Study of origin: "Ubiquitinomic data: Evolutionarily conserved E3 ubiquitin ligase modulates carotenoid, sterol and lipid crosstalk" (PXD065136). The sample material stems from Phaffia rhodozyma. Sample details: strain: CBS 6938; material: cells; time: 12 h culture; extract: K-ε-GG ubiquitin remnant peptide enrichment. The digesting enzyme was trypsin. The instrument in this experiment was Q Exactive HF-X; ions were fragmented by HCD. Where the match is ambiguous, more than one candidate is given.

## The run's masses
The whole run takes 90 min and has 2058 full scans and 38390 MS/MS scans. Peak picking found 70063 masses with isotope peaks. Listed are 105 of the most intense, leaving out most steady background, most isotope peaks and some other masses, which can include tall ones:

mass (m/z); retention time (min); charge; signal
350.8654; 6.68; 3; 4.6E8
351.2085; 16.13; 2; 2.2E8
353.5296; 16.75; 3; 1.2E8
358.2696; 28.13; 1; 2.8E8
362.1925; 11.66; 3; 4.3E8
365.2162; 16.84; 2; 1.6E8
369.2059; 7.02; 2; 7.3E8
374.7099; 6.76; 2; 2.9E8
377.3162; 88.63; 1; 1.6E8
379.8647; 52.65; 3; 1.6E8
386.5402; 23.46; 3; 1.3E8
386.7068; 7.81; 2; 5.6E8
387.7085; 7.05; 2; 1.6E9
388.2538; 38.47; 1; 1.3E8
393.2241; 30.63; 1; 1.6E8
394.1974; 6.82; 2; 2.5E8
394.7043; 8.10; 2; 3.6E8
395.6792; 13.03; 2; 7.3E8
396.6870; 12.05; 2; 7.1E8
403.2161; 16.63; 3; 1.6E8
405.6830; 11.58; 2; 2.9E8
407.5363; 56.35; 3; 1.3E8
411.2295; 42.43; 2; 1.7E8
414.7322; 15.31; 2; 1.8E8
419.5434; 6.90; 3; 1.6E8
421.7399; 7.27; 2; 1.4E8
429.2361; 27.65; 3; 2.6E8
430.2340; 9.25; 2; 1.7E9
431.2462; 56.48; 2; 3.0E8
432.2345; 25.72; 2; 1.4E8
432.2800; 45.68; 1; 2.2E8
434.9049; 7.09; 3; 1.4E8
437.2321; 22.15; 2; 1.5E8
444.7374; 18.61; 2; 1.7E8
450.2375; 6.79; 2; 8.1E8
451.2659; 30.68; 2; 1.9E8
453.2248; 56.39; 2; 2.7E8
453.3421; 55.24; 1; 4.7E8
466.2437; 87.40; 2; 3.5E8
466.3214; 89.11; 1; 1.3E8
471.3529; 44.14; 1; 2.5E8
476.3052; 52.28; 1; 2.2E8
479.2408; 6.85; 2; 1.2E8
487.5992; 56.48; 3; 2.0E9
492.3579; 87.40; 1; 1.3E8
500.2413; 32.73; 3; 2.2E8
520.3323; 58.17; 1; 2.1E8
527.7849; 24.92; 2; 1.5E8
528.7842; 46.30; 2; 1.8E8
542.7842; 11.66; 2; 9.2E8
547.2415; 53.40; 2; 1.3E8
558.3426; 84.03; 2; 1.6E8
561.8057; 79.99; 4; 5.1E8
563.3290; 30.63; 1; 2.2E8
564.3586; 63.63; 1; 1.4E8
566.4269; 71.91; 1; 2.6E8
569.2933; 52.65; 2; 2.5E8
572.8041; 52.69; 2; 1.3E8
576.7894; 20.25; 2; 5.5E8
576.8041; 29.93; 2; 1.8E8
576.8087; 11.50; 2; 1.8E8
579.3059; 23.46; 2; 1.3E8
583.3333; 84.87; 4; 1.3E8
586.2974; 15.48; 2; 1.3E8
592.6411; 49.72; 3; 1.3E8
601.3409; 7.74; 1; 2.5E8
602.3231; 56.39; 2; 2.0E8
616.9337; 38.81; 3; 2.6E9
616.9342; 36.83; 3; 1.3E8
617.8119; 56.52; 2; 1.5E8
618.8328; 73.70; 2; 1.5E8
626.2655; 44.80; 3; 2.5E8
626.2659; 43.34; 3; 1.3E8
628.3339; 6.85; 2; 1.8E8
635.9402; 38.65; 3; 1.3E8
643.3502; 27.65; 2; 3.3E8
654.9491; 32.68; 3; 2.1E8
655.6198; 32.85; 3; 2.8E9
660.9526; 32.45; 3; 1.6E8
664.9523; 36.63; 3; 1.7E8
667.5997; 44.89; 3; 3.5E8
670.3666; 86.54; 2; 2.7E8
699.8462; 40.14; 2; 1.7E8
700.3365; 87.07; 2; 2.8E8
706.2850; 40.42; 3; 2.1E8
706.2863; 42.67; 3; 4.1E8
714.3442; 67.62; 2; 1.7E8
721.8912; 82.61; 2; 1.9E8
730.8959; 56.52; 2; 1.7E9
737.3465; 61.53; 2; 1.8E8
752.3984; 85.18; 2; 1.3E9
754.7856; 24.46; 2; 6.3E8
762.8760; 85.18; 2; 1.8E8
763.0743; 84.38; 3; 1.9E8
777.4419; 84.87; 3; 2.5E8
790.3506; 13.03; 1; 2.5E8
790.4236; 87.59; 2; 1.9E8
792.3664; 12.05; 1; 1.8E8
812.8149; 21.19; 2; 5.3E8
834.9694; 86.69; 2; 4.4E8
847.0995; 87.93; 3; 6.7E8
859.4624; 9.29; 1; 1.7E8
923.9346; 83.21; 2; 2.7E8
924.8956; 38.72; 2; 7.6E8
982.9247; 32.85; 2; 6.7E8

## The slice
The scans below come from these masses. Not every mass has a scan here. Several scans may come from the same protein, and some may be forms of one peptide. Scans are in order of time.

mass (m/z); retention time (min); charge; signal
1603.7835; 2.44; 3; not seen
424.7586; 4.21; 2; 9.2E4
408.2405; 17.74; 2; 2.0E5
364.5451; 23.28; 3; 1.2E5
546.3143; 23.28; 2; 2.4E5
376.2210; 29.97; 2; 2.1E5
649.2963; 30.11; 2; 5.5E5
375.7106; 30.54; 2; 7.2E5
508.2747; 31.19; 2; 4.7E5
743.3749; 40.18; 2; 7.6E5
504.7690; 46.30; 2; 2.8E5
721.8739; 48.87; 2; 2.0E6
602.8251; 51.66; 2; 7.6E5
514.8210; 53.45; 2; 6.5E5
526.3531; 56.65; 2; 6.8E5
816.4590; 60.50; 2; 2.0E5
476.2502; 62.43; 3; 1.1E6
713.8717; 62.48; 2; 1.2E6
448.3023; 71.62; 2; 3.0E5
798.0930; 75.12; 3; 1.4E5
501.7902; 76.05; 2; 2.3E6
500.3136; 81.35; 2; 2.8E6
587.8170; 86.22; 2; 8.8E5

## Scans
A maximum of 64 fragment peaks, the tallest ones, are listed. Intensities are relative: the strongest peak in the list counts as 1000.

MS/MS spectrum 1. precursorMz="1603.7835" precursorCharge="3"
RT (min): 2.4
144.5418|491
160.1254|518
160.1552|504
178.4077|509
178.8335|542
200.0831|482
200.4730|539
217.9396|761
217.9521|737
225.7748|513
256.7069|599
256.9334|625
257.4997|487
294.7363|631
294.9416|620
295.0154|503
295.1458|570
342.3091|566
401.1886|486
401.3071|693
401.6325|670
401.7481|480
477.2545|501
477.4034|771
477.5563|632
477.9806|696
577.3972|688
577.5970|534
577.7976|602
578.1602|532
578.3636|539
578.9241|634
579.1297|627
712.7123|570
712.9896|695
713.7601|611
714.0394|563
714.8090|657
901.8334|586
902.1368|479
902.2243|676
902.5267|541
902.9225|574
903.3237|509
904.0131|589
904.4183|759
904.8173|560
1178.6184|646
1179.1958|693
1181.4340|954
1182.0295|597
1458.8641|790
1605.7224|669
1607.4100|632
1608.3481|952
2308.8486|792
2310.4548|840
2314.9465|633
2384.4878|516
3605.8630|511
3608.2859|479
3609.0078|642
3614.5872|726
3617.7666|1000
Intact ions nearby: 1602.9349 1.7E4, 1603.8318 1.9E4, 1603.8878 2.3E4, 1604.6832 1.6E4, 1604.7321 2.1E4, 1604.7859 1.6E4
Annotation: -
Candidates, best first: unknown

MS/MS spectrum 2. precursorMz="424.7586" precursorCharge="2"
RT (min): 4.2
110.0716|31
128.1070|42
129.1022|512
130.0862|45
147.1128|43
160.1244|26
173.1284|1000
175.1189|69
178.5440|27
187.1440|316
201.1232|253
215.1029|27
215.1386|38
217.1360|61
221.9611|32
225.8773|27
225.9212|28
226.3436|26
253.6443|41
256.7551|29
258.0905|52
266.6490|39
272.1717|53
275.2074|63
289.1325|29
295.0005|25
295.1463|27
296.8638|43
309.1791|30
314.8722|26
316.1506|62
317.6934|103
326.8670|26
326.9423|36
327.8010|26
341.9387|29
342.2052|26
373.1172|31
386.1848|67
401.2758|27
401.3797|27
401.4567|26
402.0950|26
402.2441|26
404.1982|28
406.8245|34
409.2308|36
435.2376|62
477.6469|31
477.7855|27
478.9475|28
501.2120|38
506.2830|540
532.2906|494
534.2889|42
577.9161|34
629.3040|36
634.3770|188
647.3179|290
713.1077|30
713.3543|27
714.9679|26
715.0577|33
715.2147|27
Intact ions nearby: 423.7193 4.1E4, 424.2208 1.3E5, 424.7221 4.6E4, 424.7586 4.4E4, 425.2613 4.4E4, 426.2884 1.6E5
Annotation: {"175.1189": "y1", "272.1717": "y2", "409.2308": "y3", "506.2830": "y4", "253.6443": "y4 2+", "634.3770": "y5", "317.6934": "y5 2+", "215.1386": "b2", "309.1791": "y5-NH3 2+", "187.1440": "a2", "110.0716": "Imm-H"}
Candidates, best first:
* TIKPHPR (prob. 0.95)
Source protein: Predicted N-acetyltransferase (A0A0F7SKX9, Phaffia rhodozyma)
Likely interfering peptide: TVDPC[Carbamidomethyl]KK (2+), giving y1 147.1128, b2 201.1232, y2 275.2074, b3 316.1506, y3 435.2376, y4 532.2906, y5 647.3179

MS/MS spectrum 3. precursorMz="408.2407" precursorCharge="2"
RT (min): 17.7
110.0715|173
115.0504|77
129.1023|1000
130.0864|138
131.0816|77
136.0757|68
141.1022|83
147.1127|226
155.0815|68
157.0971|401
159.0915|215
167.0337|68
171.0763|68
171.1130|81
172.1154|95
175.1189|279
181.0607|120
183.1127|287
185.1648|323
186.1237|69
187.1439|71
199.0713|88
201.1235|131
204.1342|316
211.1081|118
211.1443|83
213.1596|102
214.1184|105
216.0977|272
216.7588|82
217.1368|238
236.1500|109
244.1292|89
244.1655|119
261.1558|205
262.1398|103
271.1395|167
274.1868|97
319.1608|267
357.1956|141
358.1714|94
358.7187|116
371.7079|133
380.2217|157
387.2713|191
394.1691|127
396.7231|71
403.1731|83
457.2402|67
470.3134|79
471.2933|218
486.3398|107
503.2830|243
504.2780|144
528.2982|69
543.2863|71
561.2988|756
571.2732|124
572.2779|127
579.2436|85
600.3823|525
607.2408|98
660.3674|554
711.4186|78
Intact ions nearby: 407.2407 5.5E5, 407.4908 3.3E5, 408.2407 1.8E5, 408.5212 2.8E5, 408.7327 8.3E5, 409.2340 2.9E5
Annotation: {"175.1189": "y1", "274.1868": "y2", "387.2713": "y3", "486.3398": "y4", "600.3823": "y5", "216.0977": "b2", "711.4186": "y6-NH3", "199.0713": "b2-NH3"}
Candidates, best first:
* SQNVIVR (prob. 0.90)
Source protein: non-specific serine/threonine protein kinase (A0A0F7SPY4, Phaffia rhodozyma)

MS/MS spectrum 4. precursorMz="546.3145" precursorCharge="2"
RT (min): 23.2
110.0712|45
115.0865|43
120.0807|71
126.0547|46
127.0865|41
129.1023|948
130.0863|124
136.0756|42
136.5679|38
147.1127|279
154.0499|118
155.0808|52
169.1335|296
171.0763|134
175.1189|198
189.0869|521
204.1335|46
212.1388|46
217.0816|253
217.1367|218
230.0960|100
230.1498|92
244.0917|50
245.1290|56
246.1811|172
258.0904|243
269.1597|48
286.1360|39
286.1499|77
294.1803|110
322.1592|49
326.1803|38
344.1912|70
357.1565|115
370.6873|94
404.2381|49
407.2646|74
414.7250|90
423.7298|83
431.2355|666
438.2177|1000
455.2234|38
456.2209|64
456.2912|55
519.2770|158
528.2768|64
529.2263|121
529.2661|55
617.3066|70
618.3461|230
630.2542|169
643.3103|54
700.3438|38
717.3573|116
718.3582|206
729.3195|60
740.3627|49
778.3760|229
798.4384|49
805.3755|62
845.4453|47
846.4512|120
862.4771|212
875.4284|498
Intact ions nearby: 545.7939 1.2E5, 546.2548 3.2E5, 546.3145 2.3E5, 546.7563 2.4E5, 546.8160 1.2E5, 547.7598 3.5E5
Annotation: {"147.1127": "y1", "294.1803": "y2", "407.2646": "y3", "862.4771": "y7", "230.1498": "b2", "344.1912": "b3", "798.4384": "b7", "129.1023": "y1-H2O", "130.0863": "y1-NH3", "845.4453": "y7-NH3", "212.1388": "b2-H2O", "326.1803": "b3-H2O", "120.0807": "Imm-F"}
Candidates, best first:
* TKNNQVLFK (prob. 0.90)
Source protein: Phospholipid/glycerol acyltransferase (A0A0F7SNZ2, Phaffia rhodozyma)
Likely interfering peptide: SEPC[Carbamidomethyl]VSGEVK (2+), giving b2 217.0816, y2 246.1811, y5 519.2770, y6 618.3461, y7 778.3760, y8 875.4284

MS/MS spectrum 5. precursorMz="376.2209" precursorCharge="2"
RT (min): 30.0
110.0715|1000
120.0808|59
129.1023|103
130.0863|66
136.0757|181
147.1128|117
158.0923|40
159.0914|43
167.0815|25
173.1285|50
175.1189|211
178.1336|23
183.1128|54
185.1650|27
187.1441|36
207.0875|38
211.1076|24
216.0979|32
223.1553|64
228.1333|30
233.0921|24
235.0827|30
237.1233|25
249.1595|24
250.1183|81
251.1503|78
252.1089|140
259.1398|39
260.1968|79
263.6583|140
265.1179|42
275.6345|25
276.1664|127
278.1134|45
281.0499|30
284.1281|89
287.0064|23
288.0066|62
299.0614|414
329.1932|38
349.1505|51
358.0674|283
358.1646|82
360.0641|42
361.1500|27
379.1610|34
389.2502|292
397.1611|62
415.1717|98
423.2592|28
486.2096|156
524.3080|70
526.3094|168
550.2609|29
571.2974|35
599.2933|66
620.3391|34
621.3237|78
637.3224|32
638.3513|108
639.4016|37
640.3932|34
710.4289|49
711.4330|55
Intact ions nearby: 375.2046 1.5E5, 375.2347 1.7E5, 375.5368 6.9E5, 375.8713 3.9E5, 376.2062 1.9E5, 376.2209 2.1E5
Annotation: -
Candidates, best first: unidentified
Part of the spectrum fits: HNYALHLTR (3+), giving y1 175.1189, b2 252.1089, y2 276.1664, y3 389.2502, b3 415.1717, b4 486.2096, y4 526.3094, b5 599.2933, y6 710.4289

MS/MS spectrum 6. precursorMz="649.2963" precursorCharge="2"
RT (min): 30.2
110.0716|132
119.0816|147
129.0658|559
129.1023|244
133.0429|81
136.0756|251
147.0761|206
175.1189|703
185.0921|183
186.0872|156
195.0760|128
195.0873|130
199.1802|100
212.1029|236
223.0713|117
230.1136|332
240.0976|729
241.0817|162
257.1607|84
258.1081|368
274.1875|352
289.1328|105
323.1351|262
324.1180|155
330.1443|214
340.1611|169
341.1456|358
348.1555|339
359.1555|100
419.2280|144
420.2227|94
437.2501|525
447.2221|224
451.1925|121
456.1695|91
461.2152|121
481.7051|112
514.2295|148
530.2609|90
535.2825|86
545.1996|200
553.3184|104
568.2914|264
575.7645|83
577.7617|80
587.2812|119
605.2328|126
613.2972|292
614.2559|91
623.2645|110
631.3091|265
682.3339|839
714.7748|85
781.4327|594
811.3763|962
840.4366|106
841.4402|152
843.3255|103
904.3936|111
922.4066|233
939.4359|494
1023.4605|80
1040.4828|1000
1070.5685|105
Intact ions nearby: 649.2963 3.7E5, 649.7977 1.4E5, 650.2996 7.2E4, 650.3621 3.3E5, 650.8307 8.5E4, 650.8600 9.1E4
Annotation: {"175.1189": "y1", "274.1875": "y2", "437.2501": "y3", "568.2914": "y4", "682.3339": "y5", "811.3763": "y6", "939.4359": "y7", "1040.4828": "y8", "258.1081": "b2", "359.1555": "b3", "257.1607": "y2-NH3", "420.2227": "y3-NH3", "922.4066": "y7-NH3", "461.2152": "y7-H2O 2+", "1023.4605": "y8-NH3", "575.7645": "y9-H2O 2+", "240.0976": "b2-H2O", "241.0817": "b2-NH3", "341.1456": "b3-H2O", "843.3255": "b7-H2O", "230.1136": "a2", "136.0756": "Imm-Y"}
Candidates, best first:
* EQTQENMYVR (prob. 0.99)
Source protein: ATPase inhibitor, mitochondrial (A0A0F7SML8, Phaffia rhodozyma)

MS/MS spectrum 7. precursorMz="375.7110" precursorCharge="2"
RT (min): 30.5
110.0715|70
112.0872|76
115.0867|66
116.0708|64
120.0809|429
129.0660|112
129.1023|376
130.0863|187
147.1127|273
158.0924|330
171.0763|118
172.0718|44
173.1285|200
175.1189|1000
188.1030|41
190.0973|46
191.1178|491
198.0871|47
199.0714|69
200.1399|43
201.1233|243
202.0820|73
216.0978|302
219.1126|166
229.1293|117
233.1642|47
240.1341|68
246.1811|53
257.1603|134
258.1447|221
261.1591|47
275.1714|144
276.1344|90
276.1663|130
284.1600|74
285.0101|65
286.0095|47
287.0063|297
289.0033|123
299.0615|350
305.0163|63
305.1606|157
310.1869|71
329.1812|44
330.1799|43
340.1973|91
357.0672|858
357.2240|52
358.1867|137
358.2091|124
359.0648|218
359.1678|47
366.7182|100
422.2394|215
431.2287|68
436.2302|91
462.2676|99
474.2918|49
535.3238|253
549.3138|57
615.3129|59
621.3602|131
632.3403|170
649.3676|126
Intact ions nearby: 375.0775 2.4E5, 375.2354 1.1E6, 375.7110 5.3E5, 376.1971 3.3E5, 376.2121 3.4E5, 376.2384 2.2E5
Annotation: -
Candidates, best first: none found

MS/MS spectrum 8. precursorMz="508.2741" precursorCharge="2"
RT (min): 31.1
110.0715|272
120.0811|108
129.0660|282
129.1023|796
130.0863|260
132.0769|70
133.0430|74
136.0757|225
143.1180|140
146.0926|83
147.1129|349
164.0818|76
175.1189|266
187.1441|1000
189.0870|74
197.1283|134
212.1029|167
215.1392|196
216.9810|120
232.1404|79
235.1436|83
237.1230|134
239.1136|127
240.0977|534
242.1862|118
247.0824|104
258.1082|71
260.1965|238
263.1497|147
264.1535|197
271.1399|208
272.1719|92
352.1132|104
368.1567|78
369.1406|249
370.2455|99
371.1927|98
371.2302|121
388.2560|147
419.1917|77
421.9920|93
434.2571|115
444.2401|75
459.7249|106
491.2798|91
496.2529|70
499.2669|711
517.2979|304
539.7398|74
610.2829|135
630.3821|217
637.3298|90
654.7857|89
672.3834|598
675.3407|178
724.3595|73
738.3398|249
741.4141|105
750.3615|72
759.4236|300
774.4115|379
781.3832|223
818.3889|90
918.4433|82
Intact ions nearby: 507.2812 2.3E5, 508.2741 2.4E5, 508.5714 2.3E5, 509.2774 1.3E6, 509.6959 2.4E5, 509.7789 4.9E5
Annotation: {"147.1129": "y1", "260.1965": "y2", "388.2560": "y3", "517.2979": "y4", "630.3821": "y5", "759.4236": "y6", "444.2401": "y7 2+", "129.1023": "y1-H2O", "130.0863": "y1-NH3", "242.1862": "y2-H2O", "370.2455": "y3-H2O", "371.2302": "y3-NH3", "741.4141": "y6-H2O", "239.1136": "b2-H2O", "240.0977": "b2-NH3", "368.1567": "b3-H2O", "369.1406": "b3-NH3", "610.2829": "b5-H2O", "738.3398": "b6-H2O", "499.2669": "precursor-H2O 2+", "371.1927": "QEL internal"}
Candidates, best first:
* QQELEQLK (prob. 0.99)
Source protein: ATPase inhibitor, mitochondrial (A0A0F7SML8, Phaffia rhodozyma)

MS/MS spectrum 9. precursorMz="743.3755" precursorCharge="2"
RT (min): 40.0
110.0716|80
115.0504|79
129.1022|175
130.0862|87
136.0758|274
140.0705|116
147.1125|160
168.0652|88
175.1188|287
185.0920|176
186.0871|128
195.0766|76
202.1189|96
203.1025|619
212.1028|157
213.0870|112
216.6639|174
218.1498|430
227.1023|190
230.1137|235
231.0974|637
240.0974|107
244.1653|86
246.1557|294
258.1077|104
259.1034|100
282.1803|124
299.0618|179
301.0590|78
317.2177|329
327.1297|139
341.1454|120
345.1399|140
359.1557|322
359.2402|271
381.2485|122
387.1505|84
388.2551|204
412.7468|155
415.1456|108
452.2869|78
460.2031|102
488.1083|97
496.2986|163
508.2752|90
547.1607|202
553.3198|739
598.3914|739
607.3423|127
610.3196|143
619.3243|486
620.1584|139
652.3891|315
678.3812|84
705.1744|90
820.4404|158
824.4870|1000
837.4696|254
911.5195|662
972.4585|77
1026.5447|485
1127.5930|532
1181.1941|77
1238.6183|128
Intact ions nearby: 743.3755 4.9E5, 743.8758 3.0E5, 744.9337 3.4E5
Annotation: {"147.1125": "y1", "218.1498": "y2", "317.2177": "y3", "388.2551": "y4", "598.3914": "y6", "824.4870": "y8", "412.7468": "y8 2+", "911.5195": "y9", "1026.5447": "y10", "1127.5930": "y11", "231.0974": "b2", "359.1557": "b3", "460.2031": "b4", "129.1022": "y1-H2O", "130.0862": "y1-NH3", "1238.6183": "y12-NH3", "619.3243": "y12-H2O 2+", "213.0870": "b2-H2O", "341.1454": "b3-H2O", "203.1025": "a2", "185.0920": "SP internal", "202.1189": "QT-CO internal", "212.1028": "QT-H2O internal", "227.1023": "PE internal", "230.1137": "QT internal", "240.0974": "EQ-H2O internal", "258.1077": "EQ internal", "282.1803": "PLA internal", "327.1297": "QTD-H2O internal", "345.1399": "QTD internal", "381.2485": "PLAV internal", "452.2869": "PLAVA internal", "508.2752": "PEPLA internal", "607.3423": "PEPLAV internal"}
Candidates, best first:
* TEQTDSPEPLAVAK (prob. 0.99)
Source protein: Probable electron transfer flavoprotein subunit beta (A0A0F7SLP4, Phaffia rhodozyma)

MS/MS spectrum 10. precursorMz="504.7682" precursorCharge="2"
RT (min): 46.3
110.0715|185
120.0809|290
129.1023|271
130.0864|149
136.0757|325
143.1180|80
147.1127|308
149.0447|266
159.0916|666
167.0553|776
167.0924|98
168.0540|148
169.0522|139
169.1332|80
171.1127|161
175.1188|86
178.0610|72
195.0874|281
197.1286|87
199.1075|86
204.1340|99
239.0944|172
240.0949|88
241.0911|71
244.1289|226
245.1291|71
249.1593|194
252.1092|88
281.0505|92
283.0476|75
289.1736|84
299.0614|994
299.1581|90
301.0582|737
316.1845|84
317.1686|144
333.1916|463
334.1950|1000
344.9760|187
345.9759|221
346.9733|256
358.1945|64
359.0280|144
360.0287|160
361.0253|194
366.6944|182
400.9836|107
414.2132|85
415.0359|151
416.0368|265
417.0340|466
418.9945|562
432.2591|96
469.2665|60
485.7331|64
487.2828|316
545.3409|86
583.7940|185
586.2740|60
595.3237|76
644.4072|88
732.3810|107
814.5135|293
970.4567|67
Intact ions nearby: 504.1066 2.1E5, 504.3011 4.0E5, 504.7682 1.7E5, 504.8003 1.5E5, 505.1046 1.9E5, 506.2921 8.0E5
Annotation: {"147.1127": "y1", "432.2591": "y3", "595.3237": "y4", "732.3810": "y5", "366.6944": "y5 2+", "414.2132": "b3", "129.1023": "y1-H2O", "130.0864": "y1-NH3", "249.1593": "a2", "110.0715": "Imm-H", "136.0757": "Imm-Y", "159.0916": "Imm-W"}
Candidates, best first:
* YIHYWVK (prob. 0.60)
Source protein: Phospholipid/glycerol acyltransferase (A0A0F7SNZ2, Phaffia rhodozyma), if the peptide is right

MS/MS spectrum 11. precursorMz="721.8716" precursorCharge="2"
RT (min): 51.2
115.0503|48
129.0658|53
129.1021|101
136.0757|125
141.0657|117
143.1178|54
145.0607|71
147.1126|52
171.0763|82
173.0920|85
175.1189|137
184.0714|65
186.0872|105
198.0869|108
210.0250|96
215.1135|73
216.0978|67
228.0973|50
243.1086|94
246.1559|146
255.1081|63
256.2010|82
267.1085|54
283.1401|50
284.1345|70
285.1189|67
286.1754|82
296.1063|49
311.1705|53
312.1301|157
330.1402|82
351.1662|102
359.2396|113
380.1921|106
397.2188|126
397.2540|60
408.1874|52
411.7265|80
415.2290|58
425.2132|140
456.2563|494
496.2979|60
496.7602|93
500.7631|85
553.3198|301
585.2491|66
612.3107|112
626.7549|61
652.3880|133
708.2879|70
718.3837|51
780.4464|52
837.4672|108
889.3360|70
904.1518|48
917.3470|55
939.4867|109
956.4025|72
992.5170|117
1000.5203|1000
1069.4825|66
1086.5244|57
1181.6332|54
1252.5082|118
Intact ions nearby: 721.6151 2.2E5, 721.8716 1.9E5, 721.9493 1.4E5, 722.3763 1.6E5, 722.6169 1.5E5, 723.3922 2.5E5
Annotation: {"147.1126": "y1", "397.2540": "y3", "939.4867": "y9", "1086.5244": "y10", "173.0920": "b2", "286.1754": "b3", "129.1021": "y1-H2O"}
Candidates, best first:
* TALAM[Oxidation]GADDAIHIK (prob. 0.90)
Source protein: Probable electron transfer flavoprotein subunit beta (A0A0F7SLP4, Phaffia rhodozyma)

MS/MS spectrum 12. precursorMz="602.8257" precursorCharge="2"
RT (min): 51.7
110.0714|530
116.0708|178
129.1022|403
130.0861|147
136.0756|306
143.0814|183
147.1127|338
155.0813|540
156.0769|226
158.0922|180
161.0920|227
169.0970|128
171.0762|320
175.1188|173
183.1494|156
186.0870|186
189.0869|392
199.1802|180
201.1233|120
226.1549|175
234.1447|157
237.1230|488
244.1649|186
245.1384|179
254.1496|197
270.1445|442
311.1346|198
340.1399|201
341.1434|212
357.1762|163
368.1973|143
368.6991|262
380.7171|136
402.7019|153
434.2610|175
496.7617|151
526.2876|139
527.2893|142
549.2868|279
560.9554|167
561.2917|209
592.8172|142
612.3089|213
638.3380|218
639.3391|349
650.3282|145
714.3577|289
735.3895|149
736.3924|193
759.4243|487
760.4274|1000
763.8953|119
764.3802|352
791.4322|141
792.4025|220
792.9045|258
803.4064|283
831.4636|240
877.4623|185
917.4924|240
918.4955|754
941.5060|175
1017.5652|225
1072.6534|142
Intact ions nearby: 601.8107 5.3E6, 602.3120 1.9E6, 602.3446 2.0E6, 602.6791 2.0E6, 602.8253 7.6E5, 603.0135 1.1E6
Annotation: {"147.1127": "y1", "234.1447": "y2", "549.2868": "y5", "759.4243": "y7", "917.4924": "y9", "189.0869": "b2", "129.1022": "y1-H2O", "130.0861": "y1-NH3", "171.0762": "b2-H2O", "270.1445": "b3-H2O", "357.1762": "b4-H2O", "161.0920": "a2"}
Candidates, best first:
* STVSAPISLDSK (prob. 0.99)
Source protein: Predicted N-acetyltransferase (A0A0F7SKX9, Phaffia rhodozyma)

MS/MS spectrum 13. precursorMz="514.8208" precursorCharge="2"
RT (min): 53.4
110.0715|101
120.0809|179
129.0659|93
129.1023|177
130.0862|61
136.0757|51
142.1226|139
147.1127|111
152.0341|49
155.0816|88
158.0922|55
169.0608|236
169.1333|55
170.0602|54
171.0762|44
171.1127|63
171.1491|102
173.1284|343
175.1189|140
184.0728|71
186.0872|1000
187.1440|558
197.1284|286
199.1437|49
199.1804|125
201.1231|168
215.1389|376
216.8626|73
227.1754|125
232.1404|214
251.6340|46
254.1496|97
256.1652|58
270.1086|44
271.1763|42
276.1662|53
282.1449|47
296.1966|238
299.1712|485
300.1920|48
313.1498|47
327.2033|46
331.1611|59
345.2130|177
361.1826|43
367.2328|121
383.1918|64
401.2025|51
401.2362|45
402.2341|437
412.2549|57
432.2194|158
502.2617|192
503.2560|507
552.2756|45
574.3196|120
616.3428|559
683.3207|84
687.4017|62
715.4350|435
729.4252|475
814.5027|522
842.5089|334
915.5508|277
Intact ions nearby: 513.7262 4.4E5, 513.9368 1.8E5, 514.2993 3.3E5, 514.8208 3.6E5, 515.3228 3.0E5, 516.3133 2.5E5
Annotation: {"147.1127": "y1", "345.2130": "y3", "402.2341": "y4", "715.4350": "y7", "814.5027": "y8", "915.5508": "y9", "215.1389": "b2", "129.1023": "y1-H2O", "130.0862": "y1-NH3", "327.2033": "y3-H2O", "197.1284": "b2-H2O", "296.1966": "b3-H2O", "187.1440": "a2", "300.1920": "TVV internal", "401.2362": "TVVT internal"}
Candidates, best first:
* ITVVTIGPTK (prob. 0.99)
Source protein: Probable electron transfer flavoprotein subunit beta (A0A0F7SLP4, Phaffia rhodozyma)
Likely interfering peptide: GQLLLAAEGR (2+), giving y1 175.1189, b2 186.0872, y2 232.1404, b3 299.1712, y3 361.1826, b4 412.2549, y4 432.2194, y5 503.2560, y6 616.3428, y7 729.4252, y8 842.5089

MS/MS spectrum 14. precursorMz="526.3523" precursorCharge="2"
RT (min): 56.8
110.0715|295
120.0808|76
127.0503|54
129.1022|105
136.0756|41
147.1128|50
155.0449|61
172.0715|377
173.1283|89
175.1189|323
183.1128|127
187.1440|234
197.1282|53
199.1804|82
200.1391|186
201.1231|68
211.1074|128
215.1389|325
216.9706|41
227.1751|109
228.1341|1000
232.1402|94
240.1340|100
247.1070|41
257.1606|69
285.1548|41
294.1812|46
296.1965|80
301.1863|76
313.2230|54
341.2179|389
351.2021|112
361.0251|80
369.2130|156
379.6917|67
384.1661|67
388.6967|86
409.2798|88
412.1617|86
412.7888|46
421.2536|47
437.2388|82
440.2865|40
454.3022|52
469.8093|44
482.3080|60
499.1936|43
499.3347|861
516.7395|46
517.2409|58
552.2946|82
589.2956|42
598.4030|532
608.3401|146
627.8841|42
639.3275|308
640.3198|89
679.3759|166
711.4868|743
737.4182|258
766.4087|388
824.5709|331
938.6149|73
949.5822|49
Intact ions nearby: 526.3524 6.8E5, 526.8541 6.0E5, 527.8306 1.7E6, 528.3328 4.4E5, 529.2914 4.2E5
Annotation: {"175.1189": "y1", "499.3347": "y4", "598.4030": "y5", "711.4868": "y6", "824.5709": "y7", "412.7888": "y7 2+", "938.6149": "y8", "469.8093": "y8 2+", "228.1341": "b2", "341.2179": "b3", "454.3022": "b4", "482.3080": "y4-NH3", "211.1074": "b2-NH3", "200.1391": "a2", "313.2230": "a3", "197.1282": "VP internal", "199.1804": "IL-CO internal", "227.1751": "IL internal", "296.1965": "VPV internal", "409.2798": "LVPV internal", "440.2865": "NILV internal"}
Candidates, best first:
* LNILVPVKR (prob. 0.99)
Source protein: Probable electron transfer flavoprotein subunit beta (A0A0F7SLP4, Phaffia rhodozyma)
Likely interfering peptide: GNISAGSLGFK (2+), giving y1 147.1128, b2 172.0715, b3 285.1548, y2 294.1812, y3 351.2021, y6 608.3401, y7 679.3759, y8 766.4087

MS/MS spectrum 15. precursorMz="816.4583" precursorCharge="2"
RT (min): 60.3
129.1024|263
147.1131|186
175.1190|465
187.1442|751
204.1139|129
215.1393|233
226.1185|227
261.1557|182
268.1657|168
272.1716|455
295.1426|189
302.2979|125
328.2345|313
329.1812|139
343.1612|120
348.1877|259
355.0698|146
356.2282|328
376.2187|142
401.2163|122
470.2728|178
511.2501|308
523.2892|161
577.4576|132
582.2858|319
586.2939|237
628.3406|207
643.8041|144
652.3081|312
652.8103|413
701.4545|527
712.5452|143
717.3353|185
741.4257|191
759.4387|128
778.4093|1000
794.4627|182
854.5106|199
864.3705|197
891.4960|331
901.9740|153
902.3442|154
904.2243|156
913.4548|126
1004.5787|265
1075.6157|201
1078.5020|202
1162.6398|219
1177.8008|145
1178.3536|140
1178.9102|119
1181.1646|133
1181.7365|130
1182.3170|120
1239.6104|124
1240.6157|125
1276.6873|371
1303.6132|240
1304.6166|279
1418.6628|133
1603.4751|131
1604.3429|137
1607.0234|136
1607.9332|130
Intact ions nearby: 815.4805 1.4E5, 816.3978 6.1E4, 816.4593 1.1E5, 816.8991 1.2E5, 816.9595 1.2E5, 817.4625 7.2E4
Annotation: {"147.1131": "y1", "261.1557": "y2", "348.1877": "y3", "511.2501": "y4", "582.2858": "y5", "778.4093": "y7", "891.4960": "y8", "1004.5787": "y9", "1075.6157": "y10", "1162.6398": "y11", "1276.6873": "y12", "356.2282": "b2", "470.2728": "b3", "628.3406": "b5", "741.4257": "b6", "854.5106": "b7", "129.1024": "y1-H2O", "328.2345": "a2", "268.1657": "PVA internal"}
Candidates, best first:
* K[GG]LNSAILPVAYSNK (prob. 0.99)
Source protein: Predicted N-acetyltransferase (A0A0F7SKX9, Phaffia rhodozyma)
Likely interfering peptide: TINPQTLM[Oxidation]MGQEPR (2+), giving y1 175.1190, b2 215.1393, y2 272.1716, b3 329.1812, y3 401.2163, y5 586.2939, y6 717.3353, y7 864.3705, y9 1078.5020, y11 1303.6132

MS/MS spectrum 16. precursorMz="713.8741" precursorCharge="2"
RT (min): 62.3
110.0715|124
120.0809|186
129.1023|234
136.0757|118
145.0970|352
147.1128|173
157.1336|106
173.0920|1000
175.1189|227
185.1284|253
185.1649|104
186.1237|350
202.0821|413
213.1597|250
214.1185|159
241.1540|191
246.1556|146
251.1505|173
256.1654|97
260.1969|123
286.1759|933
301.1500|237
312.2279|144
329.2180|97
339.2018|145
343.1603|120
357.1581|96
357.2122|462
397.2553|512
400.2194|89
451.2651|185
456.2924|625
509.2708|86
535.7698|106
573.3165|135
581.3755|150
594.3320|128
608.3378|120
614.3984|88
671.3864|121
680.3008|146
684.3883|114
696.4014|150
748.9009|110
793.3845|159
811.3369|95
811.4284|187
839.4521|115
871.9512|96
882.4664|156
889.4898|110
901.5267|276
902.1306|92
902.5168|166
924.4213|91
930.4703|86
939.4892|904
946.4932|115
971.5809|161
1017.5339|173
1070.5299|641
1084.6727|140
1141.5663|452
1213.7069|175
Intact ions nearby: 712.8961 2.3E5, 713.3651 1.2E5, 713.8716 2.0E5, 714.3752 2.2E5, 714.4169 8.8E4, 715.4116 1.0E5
Against scan 11, this peptide measures about 15.99 Da lighter. The peaks in common include that scan's b2, b3, y1, y3 and y9. Shifted by that mass: that scan's y10 to 1070.5299.
Annotation: {"147.1128": "y1", "260.1969": "y2", "397.2553": "y3", "581.3755": "y5", "696.4014": "y6", "811.4284": "y7", "882.4664": "y8", "939.4892": "y9", "1070.5299": "y10", "535.7698": "y10 2+", "1141.5663": "y11", "173.0920": "b2", "286.1759": "b3", "357.2122": "b4", "129.1023": "y1-H2O", "339.2018": "b4-H2O", "145.0970": "a2", "329.2180": "a4", "157.1336": "AL-CO internal", "185.1284": "AL internal", "251.1505": "IH internal", "256.1654": "ALA internal", "110.0715": "Imm-H"}
Candidates, best first:
* TALAMGADDAIHIK (prob. 0.99)
Source protein: Probable electron transfer flavoprotein subunit beta (A0A0F7SLP4, Phaffia rhodozyma)
Likely interfering peptide: IVVVANMKPVAMR (2+), giving y1 175.1189, b2 213.1597, b3 312.2279, y5 573.3165, y8 946.4932, y9 1017.5339

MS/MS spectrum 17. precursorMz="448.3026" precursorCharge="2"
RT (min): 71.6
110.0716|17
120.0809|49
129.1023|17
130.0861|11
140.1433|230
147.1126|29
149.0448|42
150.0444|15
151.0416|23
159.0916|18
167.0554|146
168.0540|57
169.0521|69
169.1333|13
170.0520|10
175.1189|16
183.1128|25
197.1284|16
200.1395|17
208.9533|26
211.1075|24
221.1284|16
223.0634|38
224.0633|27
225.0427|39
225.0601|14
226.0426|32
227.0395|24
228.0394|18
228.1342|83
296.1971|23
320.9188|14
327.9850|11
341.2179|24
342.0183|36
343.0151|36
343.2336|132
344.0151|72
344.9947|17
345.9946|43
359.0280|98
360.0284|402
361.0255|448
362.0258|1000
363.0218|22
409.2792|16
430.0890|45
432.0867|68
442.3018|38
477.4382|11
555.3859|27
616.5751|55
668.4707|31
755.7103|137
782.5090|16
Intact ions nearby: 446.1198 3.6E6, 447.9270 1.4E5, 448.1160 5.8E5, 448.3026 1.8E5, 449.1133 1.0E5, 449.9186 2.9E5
Relative to scan 14, this peptide measures about 156.10 Da lighter. Shared peaks include scan 14's b2 and b3. Shifted by that mass: scan 14's y4 to 343.2336 (y3 here), y5 to 442.3018 (y4 here), y6 to 555.3859 (y5 here), y7 to 668.4707 (y6 here), y8 to 782.5090 (y7 here).
Annotation: {"147.1126": "y1", "343.2336": "y3", "442.3018": "y4", "555.3859": "y5", "668.4707": "y6", "782.5090": "y7", "228.1342": "b2", "341.2179": "b3", "129.1023": "y1-H2O", "130.0861": "y1-NH3", "211.1075": "b2-NH3", "200.1395": "a2"}
Candidates, best first:
* LNILVPVK (prob. 0.90)
Source protein: Probable electron transfer flavoprotein subunit beta (A0A0F7SLP4, Phaffia rhodozyma)

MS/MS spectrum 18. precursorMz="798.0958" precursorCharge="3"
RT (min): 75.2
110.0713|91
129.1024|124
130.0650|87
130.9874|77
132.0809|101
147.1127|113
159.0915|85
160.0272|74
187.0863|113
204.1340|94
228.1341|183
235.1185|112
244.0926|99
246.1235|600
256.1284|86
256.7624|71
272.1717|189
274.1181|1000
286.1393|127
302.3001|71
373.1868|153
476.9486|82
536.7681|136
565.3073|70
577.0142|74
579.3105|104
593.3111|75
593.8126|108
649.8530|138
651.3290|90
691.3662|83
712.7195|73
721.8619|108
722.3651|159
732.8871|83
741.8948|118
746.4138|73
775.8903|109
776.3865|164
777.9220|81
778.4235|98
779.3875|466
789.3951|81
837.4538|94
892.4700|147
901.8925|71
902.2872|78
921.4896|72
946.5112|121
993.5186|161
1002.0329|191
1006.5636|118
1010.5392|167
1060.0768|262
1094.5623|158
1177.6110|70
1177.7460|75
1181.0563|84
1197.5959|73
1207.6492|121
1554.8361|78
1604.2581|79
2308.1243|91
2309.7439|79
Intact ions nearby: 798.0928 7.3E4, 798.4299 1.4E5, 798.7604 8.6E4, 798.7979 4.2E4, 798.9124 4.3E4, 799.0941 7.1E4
Annotation: {"147.1127": "y1", "204.1340": "y2", "651.3290": "y7", "722.3651": "y8", "779.3875": "y9", "892.4700": "y10", "993.5186": "y11", "1094.5623": "y12", "1207.6492": "y13", "1554.8361": "y16", "777.9220": "y16 2+", "946.5112": "y19 2+", "1010.5392": "y20 2+", "1060.0768": "y21 2+", "274.1181": "b2", "373.1868": "b3", "536.7681": "b9 2+", "593.3111": "b10 2+", "649.8530": "b11 2+", "129.1024": "y1-H2O", "837.4538": "y17-H2O 2+", "1002.0329": "y20-NH3 2+", "691.3662": "b12-H2O 2+", "741.8948": "b13-H2O 2+", "246.1235": "a2", "228.1341": "VQ internal", "235.1185": "HP internal", "110.0713": "Imm-H", "159.0915": "Imm-W", "593.8126": "b10 2+ 13C", "778.4235": "y16 2+ 13C"}
Candidates, best first:
* SWVQVTHPHILTTLGASSTTAGK (prob. 0.99)
Source protein: non-specific serine/threonine protein kinase (A0A0F7SPY4, Phaffia rhodozyma)

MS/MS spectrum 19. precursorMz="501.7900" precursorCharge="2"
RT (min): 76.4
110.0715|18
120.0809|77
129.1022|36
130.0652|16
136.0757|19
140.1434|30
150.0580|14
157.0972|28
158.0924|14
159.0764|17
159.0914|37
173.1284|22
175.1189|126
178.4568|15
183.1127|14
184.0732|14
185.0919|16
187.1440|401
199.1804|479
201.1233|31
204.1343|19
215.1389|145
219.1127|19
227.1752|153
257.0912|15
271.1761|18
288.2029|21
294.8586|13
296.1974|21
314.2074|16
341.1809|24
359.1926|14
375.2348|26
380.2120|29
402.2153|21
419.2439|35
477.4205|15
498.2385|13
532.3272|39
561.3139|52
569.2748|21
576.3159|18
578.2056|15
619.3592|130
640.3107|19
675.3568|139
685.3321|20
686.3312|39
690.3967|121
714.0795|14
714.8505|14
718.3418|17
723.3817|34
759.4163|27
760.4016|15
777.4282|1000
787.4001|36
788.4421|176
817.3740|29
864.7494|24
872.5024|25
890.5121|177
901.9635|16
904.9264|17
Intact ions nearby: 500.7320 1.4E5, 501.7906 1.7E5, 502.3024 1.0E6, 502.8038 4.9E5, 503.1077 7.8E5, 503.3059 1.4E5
Annotation: {"175.1189": "y1", "375.2348": "y3", "561.3139": "y4", "675.3568": "y5", "788.4421": "y6", "215.1389": "b2", "158.0924": "y1-NH3", "187.1440": "a2", "159.0914": "Imm-W"}
Candidates, best first:
* TLINWTVR (prob. 0.99)
Source protein: Polynucleotide 5'-hydroxyl-kinase GRC3 (CLP1, A0A0F7SQ85, Phaffia rhodozyma)

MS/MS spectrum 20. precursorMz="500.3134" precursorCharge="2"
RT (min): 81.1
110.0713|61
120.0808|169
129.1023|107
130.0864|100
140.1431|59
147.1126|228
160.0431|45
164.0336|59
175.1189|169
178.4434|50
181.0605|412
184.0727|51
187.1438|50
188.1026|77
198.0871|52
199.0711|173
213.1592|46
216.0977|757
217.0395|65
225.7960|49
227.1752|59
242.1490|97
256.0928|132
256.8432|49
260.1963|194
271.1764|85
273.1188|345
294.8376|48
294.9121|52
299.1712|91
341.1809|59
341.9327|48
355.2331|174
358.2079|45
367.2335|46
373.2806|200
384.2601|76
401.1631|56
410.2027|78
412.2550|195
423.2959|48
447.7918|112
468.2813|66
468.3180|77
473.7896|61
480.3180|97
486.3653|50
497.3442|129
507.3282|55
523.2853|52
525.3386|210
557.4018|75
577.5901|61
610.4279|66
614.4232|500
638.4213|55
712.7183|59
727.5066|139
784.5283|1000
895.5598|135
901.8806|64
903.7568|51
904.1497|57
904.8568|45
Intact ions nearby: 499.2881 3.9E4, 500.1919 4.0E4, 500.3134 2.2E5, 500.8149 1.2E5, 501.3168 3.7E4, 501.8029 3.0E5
Annotation: {"147.1126": "y1", "260.1963": "y2", "373.2806": "y3", "486.3653": "y4", "557.4018": "y5", "614.4232": "y6", "727.5066": "y7", "784.5283": "y8", "216.0977": "b2", "273.1188": "b3", "129.1023": "y1-H2O", "130.0864": "y1-NH3", "895.5598": "y9-NH3", "198.0871": "b2-H2O", "199.0711": "b2-NH3", "256.0928": "b3-NH3", "188.1026": "a2", "227.1752": "LL internal", "242.1490": "LGA internal", "299.1712": "QGL internal", "355.2331": "LGAL internal"}
Candidates, best first:
* SQGLGALLLK (prob. 0.99)
Source protein: Predicted N-acetyltransferase (A0A0F7SKX9, Phaffia rhodozyma)

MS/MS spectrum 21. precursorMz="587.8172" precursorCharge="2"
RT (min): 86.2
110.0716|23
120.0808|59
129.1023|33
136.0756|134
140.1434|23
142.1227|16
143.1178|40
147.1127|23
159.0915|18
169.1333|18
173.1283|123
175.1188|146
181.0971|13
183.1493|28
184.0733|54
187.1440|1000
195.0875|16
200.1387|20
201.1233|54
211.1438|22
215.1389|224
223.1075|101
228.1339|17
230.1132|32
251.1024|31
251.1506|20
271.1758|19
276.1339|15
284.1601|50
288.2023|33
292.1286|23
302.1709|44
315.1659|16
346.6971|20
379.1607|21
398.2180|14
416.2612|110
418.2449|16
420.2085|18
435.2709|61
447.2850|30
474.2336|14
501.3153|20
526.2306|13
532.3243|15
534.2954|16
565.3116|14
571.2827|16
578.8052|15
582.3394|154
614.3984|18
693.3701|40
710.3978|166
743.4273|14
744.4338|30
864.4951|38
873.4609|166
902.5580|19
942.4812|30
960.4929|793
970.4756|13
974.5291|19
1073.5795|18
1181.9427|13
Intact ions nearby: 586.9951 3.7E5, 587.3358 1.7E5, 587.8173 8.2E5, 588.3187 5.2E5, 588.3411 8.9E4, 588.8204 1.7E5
Annotation: {"175.1188": "y1", "288.2023": "y2", "435.2709": "y3", "582.3394": "y4", "710.3978": "y5", "873.4609": "y6", "960.4929": "y7", "1073.5795": "y8", "215.1389": "b2", "302.1709": "b3", "271.1758": "y2-NH3", "418.2449": "y3-NH3", "565.3116": "y4-NH3", "693.3701": "y5-NH3", "942.4812": "y7-H2O", "284.1601": "b3-H2O", "187.1440": "a2", "578.8052": "precursor-H2O 2+", "173.1283": "LS-CO internal", "201.1233": "LS internal", "223.1075": "SY-CO internal", "251.1024": "SY internal", "276.1339": "QF internal", "292.1286": "YQ internal", "379.1607": "SYQ internal", "526.2306": "SYQF internal", "120.0808": "Imm-F", "136.0756": "Imm-Y"}
Candidates, best first:
* TLSYQFFLR (prob. 0.99)
Source protein: non-specific serine/threonine protein kinase (A0A0F7SPY4, Phaffia rhodozyma)

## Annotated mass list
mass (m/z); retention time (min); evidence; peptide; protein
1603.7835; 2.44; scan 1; unlabelled; -
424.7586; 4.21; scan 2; TIKPHPR; Predicted N-acetyltransferase (A0A0F7SKX9)
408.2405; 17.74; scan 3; SQNVIVR; non-specific serine/threonine protein kinase (A0A0F7SPY4)
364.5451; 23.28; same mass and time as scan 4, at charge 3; TKNNQVLFK; Phospholipid/glycerol acyltransferase (A0A0F7SNZ2)
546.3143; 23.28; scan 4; TKNNQVLFK; Phospholipid/glycerol acyltransferase (A0A0F7SNZ2)
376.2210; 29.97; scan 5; unlabelled; -
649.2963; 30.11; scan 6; EQTQENMYVR; ATPase inhibitor, mitochondrial (A0A0F7SML8)
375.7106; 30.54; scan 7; unlabelled; -
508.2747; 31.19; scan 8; QQELEQLK; ATPase inhibitor, mitochondrial (A0A0F7SML8)
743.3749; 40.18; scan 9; TEQTDSPEPLAVAK; Probable electron transfer flavoprotein subunit beta (A0A0F7SLP4)
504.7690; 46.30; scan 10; YIHYWVK (uncertain); Phospholipid/glycerol acyltransferase (A0A0F7SNZ2), if the peptide is right
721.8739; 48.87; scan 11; TALAM[Oxidation]GADDAIHIK; Probable electron transfer flavoprotein subunit beta (A0A0F7SLP4)
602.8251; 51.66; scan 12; STVSAPISLDSK; Predicted N-acetyltransferase (A0A0F7SKX9)
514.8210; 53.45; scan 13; ITVVTIGPTK; Probable electron transfer flavoprotein subunit beta (A0A0F7SLP4)
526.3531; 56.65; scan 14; LNILVPVKR; Probable electron transfer flavoprotein subunit beta (A0A0F7SLP4)
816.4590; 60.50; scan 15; K[GG]LNSAILPVAYSNK; Predicted N-acetyltransferase (A0A0F7SKX9)
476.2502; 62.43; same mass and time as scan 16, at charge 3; TALAMGADDAIHIK; Probable electron transfer flavoprotein subunit beta (A0A0F7SLP4)
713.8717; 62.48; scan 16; TALAMGADDAIHIK; Probable electron transfer flavoprotein subunit beta (A0A0F7SLP4)
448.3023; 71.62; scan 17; LNILVPVK; Probable electron transfer flavoprotein subunit beta (A0A0F7SLP4)
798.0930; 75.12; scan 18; SWVQVTHPHILTTLGASSTTAGK; non-specific serine/threonine protein kinase (A0A0F7SPY4)
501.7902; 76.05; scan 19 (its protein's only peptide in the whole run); TLINWTVR; CLP1 (rests on one peptide)
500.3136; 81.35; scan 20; SQGLGALLLK; Predicted N-acetyltransferase (A0A0F7SKX9)
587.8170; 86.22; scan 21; TLSYQFFLR; non-specific serine/threonine protein kinase (A0A0F7SPY4)

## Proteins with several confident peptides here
- Scans 2, 12, 15 and 20: 4 peptides of Predicted N-acetyltransferase (A0A0F7SKX9, Phaffia rhodozyma). These scans cover residues 20-31, 33-39, 55-68 and 139-148 of its 214 residues.
- Scans 3, 18 and 21: 3 peptides of non-specific serine/threonine protein kinase (A0A0F7SPY4, Phaffia rhodozyma). These scans cover residues 403-411, 608-614 and 631-653 of its 867 residues.
- Scans 6 and 8: 2 peptides of ATPase inhibitor, mitochondrial (A0A0F7SML8, Phaffia rhodozyma). These scans cover residues 40-57 of its 91 residues.
- Scans 9, 11, 13, 14, 16 and 17: 5 peptides of Probable electron transfer flavoprotein subunit beta (A0A0F7SLP4, Phaffia rhodozyma). These scans cover residues 9-17, 72-81 and 88-115 of its 275 residues.